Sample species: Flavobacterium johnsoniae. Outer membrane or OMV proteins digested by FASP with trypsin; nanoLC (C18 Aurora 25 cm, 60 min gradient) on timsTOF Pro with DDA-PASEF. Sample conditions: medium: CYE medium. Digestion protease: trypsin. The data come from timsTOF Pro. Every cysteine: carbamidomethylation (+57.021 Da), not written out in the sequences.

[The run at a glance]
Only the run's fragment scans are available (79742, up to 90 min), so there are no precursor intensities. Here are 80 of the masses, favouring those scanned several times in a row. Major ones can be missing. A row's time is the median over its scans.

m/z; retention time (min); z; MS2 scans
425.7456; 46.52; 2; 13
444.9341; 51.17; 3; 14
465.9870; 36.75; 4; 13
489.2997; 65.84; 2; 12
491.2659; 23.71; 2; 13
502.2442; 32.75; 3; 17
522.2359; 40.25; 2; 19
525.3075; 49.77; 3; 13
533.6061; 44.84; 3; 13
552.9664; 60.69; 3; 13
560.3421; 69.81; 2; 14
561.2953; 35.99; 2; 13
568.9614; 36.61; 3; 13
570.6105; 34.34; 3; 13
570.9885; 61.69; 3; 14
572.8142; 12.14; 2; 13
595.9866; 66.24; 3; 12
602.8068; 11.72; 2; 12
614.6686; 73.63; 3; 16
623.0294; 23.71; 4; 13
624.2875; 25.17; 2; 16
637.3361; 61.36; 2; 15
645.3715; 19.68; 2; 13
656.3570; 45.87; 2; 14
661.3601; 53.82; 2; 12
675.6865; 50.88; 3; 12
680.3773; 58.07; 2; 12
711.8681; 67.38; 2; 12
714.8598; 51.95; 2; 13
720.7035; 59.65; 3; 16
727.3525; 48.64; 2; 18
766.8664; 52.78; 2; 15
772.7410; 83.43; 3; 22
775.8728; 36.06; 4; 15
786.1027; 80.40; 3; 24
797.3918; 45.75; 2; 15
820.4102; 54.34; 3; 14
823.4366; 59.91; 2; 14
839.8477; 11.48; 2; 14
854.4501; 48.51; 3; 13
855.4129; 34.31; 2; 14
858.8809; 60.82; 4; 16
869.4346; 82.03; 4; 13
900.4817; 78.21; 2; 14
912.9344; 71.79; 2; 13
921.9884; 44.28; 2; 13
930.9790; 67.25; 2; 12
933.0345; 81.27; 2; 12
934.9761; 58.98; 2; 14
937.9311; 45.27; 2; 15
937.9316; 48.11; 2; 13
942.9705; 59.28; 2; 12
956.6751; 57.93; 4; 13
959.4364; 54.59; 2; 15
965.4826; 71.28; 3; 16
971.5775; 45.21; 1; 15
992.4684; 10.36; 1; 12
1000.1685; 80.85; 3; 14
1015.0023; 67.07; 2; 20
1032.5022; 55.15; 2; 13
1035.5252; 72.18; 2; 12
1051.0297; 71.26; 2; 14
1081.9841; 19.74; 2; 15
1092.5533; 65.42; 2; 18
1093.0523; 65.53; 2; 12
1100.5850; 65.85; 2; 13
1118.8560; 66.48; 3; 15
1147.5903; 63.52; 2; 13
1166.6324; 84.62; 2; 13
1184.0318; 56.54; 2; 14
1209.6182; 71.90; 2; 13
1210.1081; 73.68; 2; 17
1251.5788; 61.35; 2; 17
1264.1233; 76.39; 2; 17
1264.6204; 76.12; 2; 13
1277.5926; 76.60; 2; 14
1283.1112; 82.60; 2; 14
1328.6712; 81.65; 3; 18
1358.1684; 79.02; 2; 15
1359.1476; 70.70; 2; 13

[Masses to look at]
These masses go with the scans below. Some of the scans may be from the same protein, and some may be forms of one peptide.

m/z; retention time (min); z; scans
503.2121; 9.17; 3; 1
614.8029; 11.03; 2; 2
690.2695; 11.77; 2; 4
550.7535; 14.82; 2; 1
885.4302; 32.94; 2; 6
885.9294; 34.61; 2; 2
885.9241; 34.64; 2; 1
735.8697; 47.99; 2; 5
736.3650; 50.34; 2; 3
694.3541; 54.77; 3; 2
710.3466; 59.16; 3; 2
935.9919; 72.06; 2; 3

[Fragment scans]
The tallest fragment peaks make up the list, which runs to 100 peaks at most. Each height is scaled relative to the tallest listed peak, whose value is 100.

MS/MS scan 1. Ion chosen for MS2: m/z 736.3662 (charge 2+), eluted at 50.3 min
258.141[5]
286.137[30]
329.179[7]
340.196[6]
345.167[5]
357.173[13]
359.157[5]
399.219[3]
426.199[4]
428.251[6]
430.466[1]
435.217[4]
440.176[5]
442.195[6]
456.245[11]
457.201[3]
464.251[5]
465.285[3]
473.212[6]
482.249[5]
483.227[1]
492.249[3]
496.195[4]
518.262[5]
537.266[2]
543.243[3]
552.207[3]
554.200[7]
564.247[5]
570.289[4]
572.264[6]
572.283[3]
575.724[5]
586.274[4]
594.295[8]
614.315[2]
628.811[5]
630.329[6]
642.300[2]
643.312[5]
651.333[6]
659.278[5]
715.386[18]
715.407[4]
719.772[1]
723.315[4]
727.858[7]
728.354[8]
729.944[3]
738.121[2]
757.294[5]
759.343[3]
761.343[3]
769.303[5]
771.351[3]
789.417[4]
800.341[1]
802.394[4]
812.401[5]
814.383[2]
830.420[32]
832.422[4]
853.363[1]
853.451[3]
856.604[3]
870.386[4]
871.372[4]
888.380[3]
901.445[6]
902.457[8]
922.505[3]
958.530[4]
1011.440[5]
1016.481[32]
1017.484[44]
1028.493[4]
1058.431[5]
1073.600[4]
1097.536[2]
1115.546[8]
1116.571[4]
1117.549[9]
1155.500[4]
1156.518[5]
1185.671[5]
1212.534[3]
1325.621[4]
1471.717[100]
ID: GDLAVDAN[Deamidated]NHFGIK
Conf.: 98%
Ion assignments:
* 258.141 = a3+
* 286.137 = b3+
* 329.179 = a4+
* 357.173 = b4+
* 399.219 = int DLAV
* 428.251 = a5+
* 456.245 = b5+
* 614.315 = a7+
* 642.300 = b7+
* 715.386 = y6+
* 727.858 = prec-NH3++
* 728.354 = prec-NH3++ isotope
* 830.420 = y7+
* 853.363 = b9-H2O+
* 871.372 = b9+
* 901.445 = y8+
* 1016.481 = y9+
* 1097.536 = y10-H2O+
* 1115.546 = y10+
* 1155.500 = b11+
* 1212.534 = b12+
* 1325.621 = b13+
* 1471.717 = prec+

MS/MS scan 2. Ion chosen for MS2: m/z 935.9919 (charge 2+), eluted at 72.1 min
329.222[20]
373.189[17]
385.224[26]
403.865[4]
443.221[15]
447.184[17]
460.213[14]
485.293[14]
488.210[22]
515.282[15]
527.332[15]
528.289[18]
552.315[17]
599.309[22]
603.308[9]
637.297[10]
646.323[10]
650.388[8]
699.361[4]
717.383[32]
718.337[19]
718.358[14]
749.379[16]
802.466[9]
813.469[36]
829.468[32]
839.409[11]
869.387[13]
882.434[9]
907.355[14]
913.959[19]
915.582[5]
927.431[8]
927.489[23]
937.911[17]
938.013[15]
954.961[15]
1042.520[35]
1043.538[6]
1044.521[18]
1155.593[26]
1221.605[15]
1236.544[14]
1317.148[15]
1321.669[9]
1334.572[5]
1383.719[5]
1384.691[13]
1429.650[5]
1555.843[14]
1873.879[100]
ID: TVVTSDLIN[Deamidated]NYVLQYK
Conf.: 85%
Ion assignments:
* 603.308 = b6+
* 650.388 = y5+
* 829.468 = b8+
* 927.489 = y7+
* 1042.520 = y8+
* 1155.593 = y9+
* 1221.605 = b11+
* 1383.719 = y11+

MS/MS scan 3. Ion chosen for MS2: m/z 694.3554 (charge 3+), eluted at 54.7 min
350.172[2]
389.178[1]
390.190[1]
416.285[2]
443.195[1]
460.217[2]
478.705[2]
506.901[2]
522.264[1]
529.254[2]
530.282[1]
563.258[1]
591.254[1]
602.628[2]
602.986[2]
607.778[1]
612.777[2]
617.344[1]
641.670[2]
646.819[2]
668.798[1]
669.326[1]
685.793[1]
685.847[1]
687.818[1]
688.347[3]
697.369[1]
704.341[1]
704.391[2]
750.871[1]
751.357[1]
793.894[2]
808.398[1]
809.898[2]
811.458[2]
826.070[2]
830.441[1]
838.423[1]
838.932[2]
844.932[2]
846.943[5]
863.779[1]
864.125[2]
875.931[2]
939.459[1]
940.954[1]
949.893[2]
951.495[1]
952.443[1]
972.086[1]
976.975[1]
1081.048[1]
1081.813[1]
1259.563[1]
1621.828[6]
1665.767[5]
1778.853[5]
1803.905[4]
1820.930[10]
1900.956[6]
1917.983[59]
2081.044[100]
ID: YPQASESYRDHALFLVGK
Conf.: 90%
Ion assignments:
* 389.178 = b3+
* 416.285 = y4+
* 443.195 = b4-NH3+
* 460.217 = b4+
* 688.347 = prec-H2O+++
* 838.423 = y15-NH3++
* 838.932 = y15-NH3++ isotope
* 846.943 = y15++
* 939.459 = b16++
* 1621.828 = y14+
* 1665.767 = b14+
* 1778.853 = b15+
* 1803.905 = y16-NH3+
* 1820.930 = y16+
* 1900.956 = y17-NH3+
* 1917.983 = y17+
* 2081.044 = prec+

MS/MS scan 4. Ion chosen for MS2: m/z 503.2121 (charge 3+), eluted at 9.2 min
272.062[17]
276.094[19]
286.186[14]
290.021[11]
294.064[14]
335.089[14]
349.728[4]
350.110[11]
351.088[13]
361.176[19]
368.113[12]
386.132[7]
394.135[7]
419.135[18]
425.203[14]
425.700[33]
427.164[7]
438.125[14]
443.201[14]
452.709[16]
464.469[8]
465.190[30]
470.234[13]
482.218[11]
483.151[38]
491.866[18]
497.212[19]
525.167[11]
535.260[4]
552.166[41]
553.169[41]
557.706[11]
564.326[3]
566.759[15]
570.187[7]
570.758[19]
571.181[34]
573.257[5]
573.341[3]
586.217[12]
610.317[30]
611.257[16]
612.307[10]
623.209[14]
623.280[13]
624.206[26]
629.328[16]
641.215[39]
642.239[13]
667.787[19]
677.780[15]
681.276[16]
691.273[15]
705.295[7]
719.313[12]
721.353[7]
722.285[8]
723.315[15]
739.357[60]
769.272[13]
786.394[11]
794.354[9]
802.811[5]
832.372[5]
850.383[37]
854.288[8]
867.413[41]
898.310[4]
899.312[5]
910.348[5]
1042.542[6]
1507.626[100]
ID: HDDDSAQECFRK
Conf.: 99%
Ion assignments:
* 286.186 = y2-NH3+
* 350.110 = b3-H2O+
* 361.176 = y5-H2O++
* 368.113 = b3+
* 425.203 = y6-H2O++
* 425.700 = y6-NH3++
* 483.151 = b4+
* 497.212 = prec-H2O+++
* 552.166 = b5-H2O+
* 570.187 = b5+
* 570.758 = y9++
* 610.317 = y4+
* 623.209 = b6-H2O+
* 641.215 = b6+
* 721.353 = y5-H2O+
* 739.357 = y5+
* 769.272 = b7+
* 850.383 = y6-NH3+
* 867.413 = y6+
* 898.310 = b8+
* 1507.626 = prec+

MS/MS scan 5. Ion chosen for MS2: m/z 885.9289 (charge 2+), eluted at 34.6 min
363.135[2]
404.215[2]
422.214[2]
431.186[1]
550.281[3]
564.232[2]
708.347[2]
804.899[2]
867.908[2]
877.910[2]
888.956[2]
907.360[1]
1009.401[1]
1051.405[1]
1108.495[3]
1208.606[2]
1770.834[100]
ID: YPSTNN[Deamidated]TTEVIQSTSK
Conf.: 45%
Not ruled out: YPSTN[Deamidated]NTTEVIQSTSK - 35%
Ion assignments (top candidate):
* 404.215 = y4-H2O+
* 431.186 = b4-H2O+
* 550.281 = y5+
* 1009.401 = b9+
* 1108.495 = b10+
* 1208.606 = y11+
* 1770.834 = prec+

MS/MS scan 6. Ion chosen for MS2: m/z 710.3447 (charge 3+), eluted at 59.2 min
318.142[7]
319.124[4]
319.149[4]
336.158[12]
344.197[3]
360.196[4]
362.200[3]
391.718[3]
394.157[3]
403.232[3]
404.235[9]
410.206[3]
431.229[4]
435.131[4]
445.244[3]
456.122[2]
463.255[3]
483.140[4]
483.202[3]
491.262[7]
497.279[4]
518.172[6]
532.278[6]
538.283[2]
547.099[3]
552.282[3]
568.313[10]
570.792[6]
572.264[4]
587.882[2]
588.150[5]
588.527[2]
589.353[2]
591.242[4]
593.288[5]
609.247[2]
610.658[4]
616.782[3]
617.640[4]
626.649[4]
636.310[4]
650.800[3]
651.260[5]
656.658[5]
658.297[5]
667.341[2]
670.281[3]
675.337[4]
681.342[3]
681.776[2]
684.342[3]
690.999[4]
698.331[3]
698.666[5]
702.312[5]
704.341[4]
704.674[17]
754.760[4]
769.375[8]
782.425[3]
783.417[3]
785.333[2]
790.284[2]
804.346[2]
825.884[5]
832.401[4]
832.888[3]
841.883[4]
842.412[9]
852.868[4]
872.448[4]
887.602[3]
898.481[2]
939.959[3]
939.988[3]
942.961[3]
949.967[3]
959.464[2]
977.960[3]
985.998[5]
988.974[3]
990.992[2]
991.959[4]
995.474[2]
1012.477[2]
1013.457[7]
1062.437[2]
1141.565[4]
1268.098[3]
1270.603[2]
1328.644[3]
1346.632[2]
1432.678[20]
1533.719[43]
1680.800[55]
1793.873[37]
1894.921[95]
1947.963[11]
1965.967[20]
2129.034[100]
ID: YATLFTYEKDDYKSWAK
Conf.: 99%
Ion assignments:
* 318.142 = b3-H2O+
* 336.158 = b3+
* 391.718 = y6++
* 404.235 = y3+
* 431.229 = b4-H2O+
* 463.255 = int TLFT
* 491.262 = y4+
* 570.792 = y9++
* 704.341 = prec-H2O+++
* 704.674 = prec-NH3+++
* 782.425 = y6+
* 832.401 = y13-NH3++
* 842.412 = b7-H2O+
* 991.959 = b16++
* 1012.477 = y8+
* 1432.678 = y11+
* 1533.719 = y12+
* 1680.800 = y13+
* 1793.873 = y14+
* 1894.921 = y15+
* 1947.963 = y16-H2O+
* 1965.967 = y16+
* 2129.034 = prec+

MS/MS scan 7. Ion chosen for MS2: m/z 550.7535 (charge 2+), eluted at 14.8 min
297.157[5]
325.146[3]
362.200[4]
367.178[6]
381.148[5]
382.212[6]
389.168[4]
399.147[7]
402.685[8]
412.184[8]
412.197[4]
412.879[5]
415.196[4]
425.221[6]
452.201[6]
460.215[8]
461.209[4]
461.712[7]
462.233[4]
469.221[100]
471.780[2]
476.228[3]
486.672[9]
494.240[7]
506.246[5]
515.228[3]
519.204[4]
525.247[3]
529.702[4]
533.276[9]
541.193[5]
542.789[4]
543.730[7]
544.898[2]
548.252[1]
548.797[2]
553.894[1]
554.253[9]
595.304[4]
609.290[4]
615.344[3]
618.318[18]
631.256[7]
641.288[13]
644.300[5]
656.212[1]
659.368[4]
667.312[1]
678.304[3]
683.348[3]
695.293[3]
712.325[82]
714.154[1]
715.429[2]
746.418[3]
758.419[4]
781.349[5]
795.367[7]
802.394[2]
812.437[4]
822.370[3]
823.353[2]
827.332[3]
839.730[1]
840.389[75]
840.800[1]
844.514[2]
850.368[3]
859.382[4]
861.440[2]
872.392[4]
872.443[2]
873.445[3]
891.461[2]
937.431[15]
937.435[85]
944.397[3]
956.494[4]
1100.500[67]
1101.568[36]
Relative to scan 3, this peptide measures about 980.55 Da lighter. The peaks in common include scan 3's b4+. Moved by the same mass: scan 3's y14+ to 641.288 (y5+ here), y16+ to 840.389 (y7+ here), y17+ to 937.435 (y8+ here).
ID: YPQASESYR
Conf.: 99%
Ion assignments:
* 297.157 = int PQA
* 412.184 = y7-NH3++
* 425.221 = y3+
* 460.215 = b4+
* 469.221 = y8++
* 554.253 = y4+
* 641.288 = y5+
* 695.293 = y6-NH3+
* 712.325 = y6+
* 822.370 = y7-H2O+
* 823.353 = y7-NH3+
* 840.389 = y7+
* 937.435 = y8+
* 1100.500 = prec+

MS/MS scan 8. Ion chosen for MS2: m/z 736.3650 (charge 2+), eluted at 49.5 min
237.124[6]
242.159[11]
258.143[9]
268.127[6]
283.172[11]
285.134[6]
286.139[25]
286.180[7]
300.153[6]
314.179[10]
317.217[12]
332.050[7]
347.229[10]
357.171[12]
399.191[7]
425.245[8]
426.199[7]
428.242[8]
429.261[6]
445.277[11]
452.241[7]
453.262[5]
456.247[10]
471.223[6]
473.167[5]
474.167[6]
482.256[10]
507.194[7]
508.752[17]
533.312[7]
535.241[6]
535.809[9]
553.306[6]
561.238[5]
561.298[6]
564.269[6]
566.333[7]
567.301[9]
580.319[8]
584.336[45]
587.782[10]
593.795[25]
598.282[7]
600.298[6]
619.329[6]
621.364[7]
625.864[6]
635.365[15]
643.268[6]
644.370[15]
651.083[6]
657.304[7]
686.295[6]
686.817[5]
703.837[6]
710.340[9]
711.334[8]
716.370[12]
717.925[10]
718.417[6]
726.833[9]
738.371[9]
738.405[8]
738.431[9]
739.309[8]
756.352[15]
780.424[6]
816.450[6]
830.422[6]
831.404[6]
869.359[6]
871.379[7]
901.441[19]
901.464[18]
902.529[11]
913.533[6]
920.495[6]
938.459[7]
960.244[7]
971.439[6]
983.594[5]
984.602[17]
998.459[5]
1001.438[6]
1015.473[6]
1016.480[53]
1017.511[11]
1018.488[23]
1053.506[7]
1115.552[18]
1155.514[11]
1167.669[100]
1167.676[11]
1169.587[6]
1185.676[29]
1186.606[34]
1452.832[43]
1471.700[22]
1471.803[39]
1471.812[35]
The same precursor as scan 1. A modification may sit on another residue here, which would move the fragments between the two sites. The peaks in common include that scan's b4+, b5+, b9+, b11+, y7+, y8+, y9+ and y10+.
ID: GDLAVDANN[Deamidated]HFGIK
Conf.: 98%
Ion assignments:
* 258.143 = a3+
* 268.127 = b3-H2O+
* 286.139 = b3+
* 300.153 = int DLA
* 317.217 = y3+
* 357.171 = b4+
* 456.247 = b5+
* 508.752 = y9++
* 593.795 = y11++
* 716.370 = y6+
* 756.352 = b8+
* 830.422 = y7+
* 871.379 = b9+
* 901.441 = y8+
* 998.459 = y9-H2O+
* 1016.480 = y9+
* 1115.552 = y10+
* 1155.514 = b11+
* 1186.606 = y11+

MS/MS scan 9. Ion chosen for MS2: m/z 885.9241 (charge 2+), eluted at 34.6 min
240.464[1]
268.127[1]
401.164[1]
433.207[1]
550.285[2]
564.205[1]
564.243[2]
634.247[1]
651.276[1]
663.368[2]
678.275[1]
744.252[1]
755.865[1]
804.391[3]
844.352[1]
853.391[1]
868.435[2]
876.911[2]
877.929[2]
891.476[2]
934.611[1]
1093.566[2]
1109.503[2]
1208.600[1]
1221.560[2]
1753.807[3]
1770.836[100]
ID: YPSTNN[Deamidated]TTEVIQSTSK
Conf.: 90%
Ion assignments:
* 550.285 = y5+
* 663.368 = y6+
* 678.275 = b6+
* 755.865 = y14++
* 804.391 = y15++
* 876.911 = prec-H2O++
* 891.476 = y8+
* 1093.566 = y10+
* 1208.600 = y11+
* 1221.560 = b11+
* 1770.836 = prec+

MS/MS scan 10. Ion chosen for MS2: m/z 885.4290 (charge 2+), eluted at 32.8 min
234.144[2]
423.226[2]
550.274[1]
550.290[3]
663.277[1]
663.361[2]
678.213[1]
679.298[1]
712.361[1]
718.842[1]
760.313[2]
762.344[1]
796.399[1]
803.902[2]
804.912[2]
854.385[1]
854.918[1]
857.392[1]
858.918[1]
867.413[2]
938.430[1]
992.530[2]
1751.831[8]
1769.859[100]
Relative to scan 9, the neutral mass is about 0.99 Da lighter. Shared peaks include that scan's y5+ and y6+. Moved by the same mass, divided by the ion's charge: scan 9's y15++ to 803.902.
ID: YPSTNNTTEVIQSTSK
Conf.: 90%
Ion assignments:
* 234.144 = y2+
* 550.290 = y5+
* 663.361 = y6+
* 760.313 = b7-H2O+
* 803.902 = y15++
* 992.530 = y9+
* 1769.859 = prec+

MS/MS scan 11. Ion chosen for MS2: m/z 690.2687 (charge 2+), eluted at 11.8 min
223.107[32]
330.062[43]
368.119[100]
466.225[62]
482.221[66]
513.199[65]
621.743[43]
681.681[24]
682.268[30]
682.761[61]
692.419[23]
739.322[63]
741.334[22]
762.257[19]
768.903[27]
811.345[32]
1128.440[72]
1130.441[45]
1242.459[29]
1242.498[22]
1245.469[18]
Relative to scan 4, this peptide measures about 128.09 Da lighter. The peaks in common include that scan's b3+. Shifted by that mass: that scan's y4+ to 482.221 (y3+ here), y6+ to 739.322 (y5+ here).
ID: HDDDSAQECFR
Conf.: 90%
Ion assignments:
* 368.119 = b3+
* 482.221 = y3+
* 621.743 = y10++
* 739.322 = y5+
* 1242.459 = y10+

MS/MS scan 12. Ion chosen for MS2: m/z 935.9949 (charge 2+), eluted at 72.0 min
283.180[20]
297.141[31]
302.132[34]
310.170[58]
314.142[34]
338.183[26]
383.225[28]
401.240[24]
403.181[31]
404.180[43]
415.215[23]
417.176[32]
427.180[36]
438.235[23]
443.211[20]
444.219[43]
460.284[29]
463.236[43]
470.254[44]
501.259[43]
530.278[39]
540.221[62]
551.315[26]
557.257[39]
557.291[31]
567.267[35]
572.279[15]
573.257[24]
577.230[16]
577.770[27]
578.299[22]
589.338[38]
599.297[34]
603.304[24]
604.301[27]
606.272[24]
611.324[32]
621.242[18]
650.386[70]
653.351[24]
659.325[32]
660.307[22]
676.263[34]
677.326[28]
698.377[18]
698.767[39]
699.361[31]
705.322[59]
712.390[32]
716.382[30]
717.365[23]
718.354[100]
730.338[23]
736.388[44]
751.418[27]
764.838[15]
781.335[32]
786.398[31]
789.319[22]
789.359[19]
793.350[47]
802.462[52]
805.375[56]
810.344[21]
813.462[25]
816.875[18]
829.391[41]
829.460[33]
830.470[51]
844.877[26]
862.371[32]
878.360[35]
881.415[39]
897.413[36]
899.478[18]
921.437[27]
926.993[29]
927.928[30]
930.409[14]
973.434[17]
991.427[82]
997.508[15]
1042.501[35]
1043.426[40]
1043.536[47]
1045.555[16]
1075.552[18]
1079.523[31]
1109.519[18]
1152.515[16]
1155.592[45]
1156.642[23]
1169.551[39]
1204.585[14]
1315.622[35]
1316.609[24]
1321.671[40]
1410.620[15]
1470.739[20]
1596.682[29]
The same precursor as scan 2 and at about the same time. A modification may sit on another residue here, which would move the fragments between the two sites. The peaks in common include scan 2's b6+, b8+, y5+, y8+ and y9+.
ID: TVVTSDLINN[Deamidated]YVLQYK
Conf.: 55%
Not ruled out: TVVTSDLIN[Deamidated]NYVLQYK - 40%
Ion assignments (top candidate):
* 383.225 = b4-H2O+
* 401.240 = b4+
* 438.235 = y3+
* 470.254 = b5-H2O+
* 551.315 = y4+
* 578.299 = y9++
* 603.304 = b6+
* 650.386 = y5+
* 698.377 = b7-H2O+
* 716.382 = b7+
* 786.398 = y13++
* 813.462 = y6+
* 829.460 = b8+
* 926.993 = prec-H2O++
* 1042.501 = y8+
* 1155.592 = y9+
* 1204.585 = b11-NH3+
* 1470.739 = y12+

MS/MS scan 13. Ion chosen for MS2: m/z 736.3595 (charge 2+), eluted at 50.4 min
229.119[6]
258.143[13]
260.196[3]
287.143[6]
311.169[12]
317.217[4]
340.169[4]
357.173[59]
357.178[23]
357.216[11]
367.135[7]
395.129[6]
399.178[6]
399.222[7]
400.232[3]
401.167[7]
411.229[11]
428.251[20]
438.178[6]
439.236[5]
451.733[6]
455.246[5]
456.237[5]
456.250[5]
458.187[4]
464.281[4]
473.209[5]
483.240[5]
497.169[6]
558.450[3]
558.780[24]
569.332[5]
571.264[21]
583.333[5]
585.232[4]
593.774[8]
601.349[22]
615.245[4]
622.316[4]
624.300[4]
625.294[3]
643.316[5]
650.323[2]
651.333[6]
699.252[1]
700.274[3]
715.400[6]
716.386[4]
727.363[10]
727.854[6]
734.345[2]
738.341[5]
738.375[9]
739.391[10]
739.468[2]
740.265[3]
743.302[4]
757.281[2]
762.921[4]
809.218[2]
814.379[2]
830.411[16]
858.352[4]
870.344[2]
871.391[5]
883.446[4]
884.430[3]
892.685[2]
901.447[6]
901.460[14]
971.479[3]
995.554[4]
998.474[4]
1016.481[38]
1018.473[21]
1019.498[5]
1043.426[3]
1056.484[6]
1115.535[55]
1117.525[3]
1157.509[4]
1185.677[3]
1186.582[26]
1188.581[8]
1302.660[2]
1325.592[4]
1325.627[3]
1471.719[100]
Same precursor as scan 8. Recurring here: scan 8's b9+, y3+, y6+, y7+, y8+, y9+, y10+ and y11+.
ID: GDLAVDANN[Deamidated]HFGIK
Conf.: 95%
Ion assignments:
* 258.143 = a3+
* 260.196 = y2+
* 317.217 = y3+
* 357.178 = b4+
* 367.135 = int NN[Deamidated]H
* 399.222 = int DLAV
* 428.251 = a5+
* 456.250 = b5+
* 464.281 = y4+
* 571.264 = b6+
* 601.349 = y5+
* 624.300 = b7-H2O+
* 716.386 = y6+
* 727.363 = prec-H2O++
* 727.854 = prec-NH3++
* 738.341 = b8-H2O+
* 830.411 = y7+
* 871.391 = b9+
* 884.430 = y8-NH3+
* 901.447 = y8+
* 998.474 = y9-H2O+
* 1016.481 = y9+
* 1115.535 = y10+
* 1186.582 = y11+
* 1325.627 = b13+
* 1471.719 = prec+

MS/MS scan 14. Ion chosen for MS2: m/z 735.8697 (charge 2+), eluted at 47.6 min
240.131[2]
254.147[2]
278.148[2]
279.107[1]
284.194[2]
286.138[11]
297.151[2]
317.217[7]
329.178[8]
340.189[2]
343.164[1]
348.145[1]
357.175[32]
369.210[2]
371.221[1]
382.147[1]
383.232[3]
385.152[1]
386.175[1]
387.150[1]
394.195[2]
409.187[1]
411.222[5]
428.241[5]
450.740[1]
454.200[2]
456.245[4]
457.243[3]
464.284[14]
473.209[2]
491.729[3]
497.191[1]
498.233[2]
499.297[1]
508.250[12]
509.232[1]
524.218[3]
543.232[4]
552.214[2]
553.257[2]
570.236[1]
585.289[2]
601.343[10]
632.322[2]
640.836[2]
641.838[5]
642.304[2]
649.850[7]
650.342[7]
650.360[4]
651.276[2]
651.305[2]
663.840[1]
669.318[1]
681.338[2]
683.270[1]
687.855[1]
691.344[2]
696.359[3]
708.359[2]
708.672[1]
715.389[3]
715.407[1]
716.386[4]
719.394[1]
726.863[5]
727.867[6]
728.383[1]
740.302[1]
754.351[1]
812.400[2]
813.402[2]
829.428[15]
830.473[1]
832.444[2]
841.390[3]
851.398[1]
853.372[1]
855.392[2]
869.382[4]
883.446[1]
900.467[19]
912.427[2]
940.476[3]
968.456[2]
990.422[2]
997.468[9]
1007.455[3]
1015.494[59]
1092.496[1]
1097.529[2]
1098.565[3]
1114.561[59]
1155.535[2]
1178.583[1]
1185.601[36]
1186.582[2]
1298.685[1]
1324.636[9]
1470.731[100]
Compared with scan 13, this peptide measures about 0.98 Da lighter. Recurring here: scan 13's b4+, b5+, y3+, y4+ and y5+. Shifted by that mass: that scan's b13+ to 1324.636, y7+ to 829.428, y8+ to 900.467, y9+ to 1015.494, y10+ to 1114.561.
ID: GDLAVDANNHFGIK
Conf.: 99%
Ion assignments:
* 286.138 = b3+
* 317.217 = y3+
* 329.178 = a4+
* 357.175 = b4+
* 450.740 = y8++
* 456.245 = b5+
* 464.284 = y4+
* 508.250 = y9++
* 553.257 = b6-H2O+
* 601.343 = y5+
* 640.836 = y12-H2O++
* 642.304 = b7+
* 649.850 = y12++
* 715.389 = y6+
* 726.863 = prec-H2O++
* 812.400 = y7-NH3+
* 829.428 = y7+
* 853.372 = b9-NH3+
* 883.446 = y8-NH3+
* 900.467 = y8+
* 990.422 = b10-NH3+
* 997.468 = y9-H2O+
* 1007.455 = b10+
* 1015.494 = y9+
* 1097.529 = y10-NH3+
* 1114.561 = y10+
* 1185.601 = y11+
* 1298.685 = y12+
* 1324.636 = b13+
* 1470.731 = prec+

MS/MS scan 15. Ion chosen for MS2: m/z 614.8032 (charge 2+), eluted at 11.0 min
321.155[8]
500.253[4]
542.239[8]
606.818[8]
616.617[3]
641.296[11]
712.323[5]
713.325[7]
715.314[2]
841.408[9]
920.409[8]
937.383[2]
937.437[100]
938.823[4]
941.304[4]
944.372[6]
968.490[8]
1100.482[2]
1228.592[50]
Against scan 7, the neutral mass is about 128.10 Da heavier. Shared peaks include scan 7's y5+, y6+ and y8+.
ID: KYPQASESYR
Conf.: 90%
Ion assignments:
* 321.155 = y2-NH3+
* 500.253 = b4-NH3+
* 542.239 = y9-NH3++
* 641.296 = y5+
* 712.323 = y6+
* 920.409 = y8-NH3+
* 937.437 = y8+
* 1100.482 = y9+
* 1228.592 = prec+

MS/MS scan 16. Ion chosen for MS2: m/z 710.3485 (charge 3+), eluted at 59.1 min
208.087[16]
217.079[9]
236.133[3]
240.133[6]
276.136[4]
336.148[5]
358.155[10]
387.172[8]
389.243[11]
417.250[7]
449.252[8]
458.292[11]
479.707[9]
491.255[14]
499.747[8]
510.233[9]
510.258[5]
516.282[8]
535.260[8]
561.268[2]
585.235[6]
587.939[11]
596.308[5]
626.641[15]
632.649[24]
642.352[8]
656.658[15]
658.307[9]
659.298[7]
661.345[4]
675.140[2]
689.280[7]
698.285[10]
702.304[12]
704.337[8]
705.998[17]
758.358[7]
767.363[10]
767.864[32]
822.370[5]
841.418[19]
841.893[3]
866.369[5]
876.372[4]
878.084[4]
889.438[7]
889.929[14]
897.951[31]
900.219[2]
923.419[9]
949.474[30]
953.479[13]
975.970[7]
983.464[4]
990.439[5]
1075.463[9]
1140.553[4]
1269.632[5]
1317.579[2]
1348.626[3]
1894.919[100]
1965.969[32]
Same precursor as scan 6 and at about the same time. Shared peaks include scan 6's y4+, y15+ and y16+.
ID: YATLFTYEKDDYKSWAK
Conf.: 90%
Ion assignments:
* 491.255 = y4+
* 596.308 = b5+
* 704.337 = prec-H2O+++
* 758.358 = y12-H2O++
* 767.363 = y12++
* 983.464 = y16++
* 1140.553 = y9+
* 1269.632 = y10+
* 1894.919 = y15+
* 1965.969 = y16+

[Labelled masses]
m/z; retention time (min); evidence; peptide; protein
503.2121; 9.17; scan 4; HDDDSAQECFRK; Peptidoglycan hydrolase (A5FIM2)
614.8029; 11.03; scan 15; KYPQASESYR; Peptidoglycan hydrolase (A5FIM2)
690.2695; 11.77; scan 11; HDDDSAQECFR; Peptidoglycan hydrolase (A5FIM2)
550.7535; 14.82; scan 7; YPQASESYR; Peptidoglycan hydrolase (A5FIM2)
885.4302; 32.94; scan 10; YPSTNNTTEVIQSTSK; Peptidoglycan hydrolase (A5FIM2)
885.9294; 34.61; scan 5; YPSTNN[Deamidated]TTEVIQSTSK (only a guess); Peptidoglycan hydrolase (A5FIM2), if the peptide is right
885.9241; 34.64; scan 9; YPSTNN[Deamidated]TTEVIQSTSK; Peptidoglycan hydrolase (A5FIM2)
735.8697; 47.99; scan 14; GDLAVDANNHFGIK; Peptidoglycan hydrolase (A5FIM2)
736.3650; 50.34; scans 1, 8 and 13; GDLAVDANN[Deamidated]HFGIK; Peptidoglycan hydrolase (A5FIM2)
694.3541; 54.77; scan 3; YPQASESYRDHALFLVGK; Peptidoglycan hydrolase (A5FIM2)
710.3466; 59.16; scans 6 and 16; YATLFTYEKDDYKSWAK; Peptidoglycan hydrolase (A5FIM2)
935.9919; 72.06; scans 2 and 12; TVVTSDLIN[Deamidated]NYVLQYK; Peptidoglycan hydrolase (A5FIM2)

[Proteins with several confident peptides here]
- Scans 1, 2, 3, 4, 6, 7, 8, 9, 10, 11, 12, 13, 14, 15 and 16: 9 peptides of Peptidoglycan hydrolase (Fjoh_1913, A5FIM2). These scans cover residues 52-83, 113-126, 138-167 and 170-186 of its 298 residues. Scan 5 may belong here too.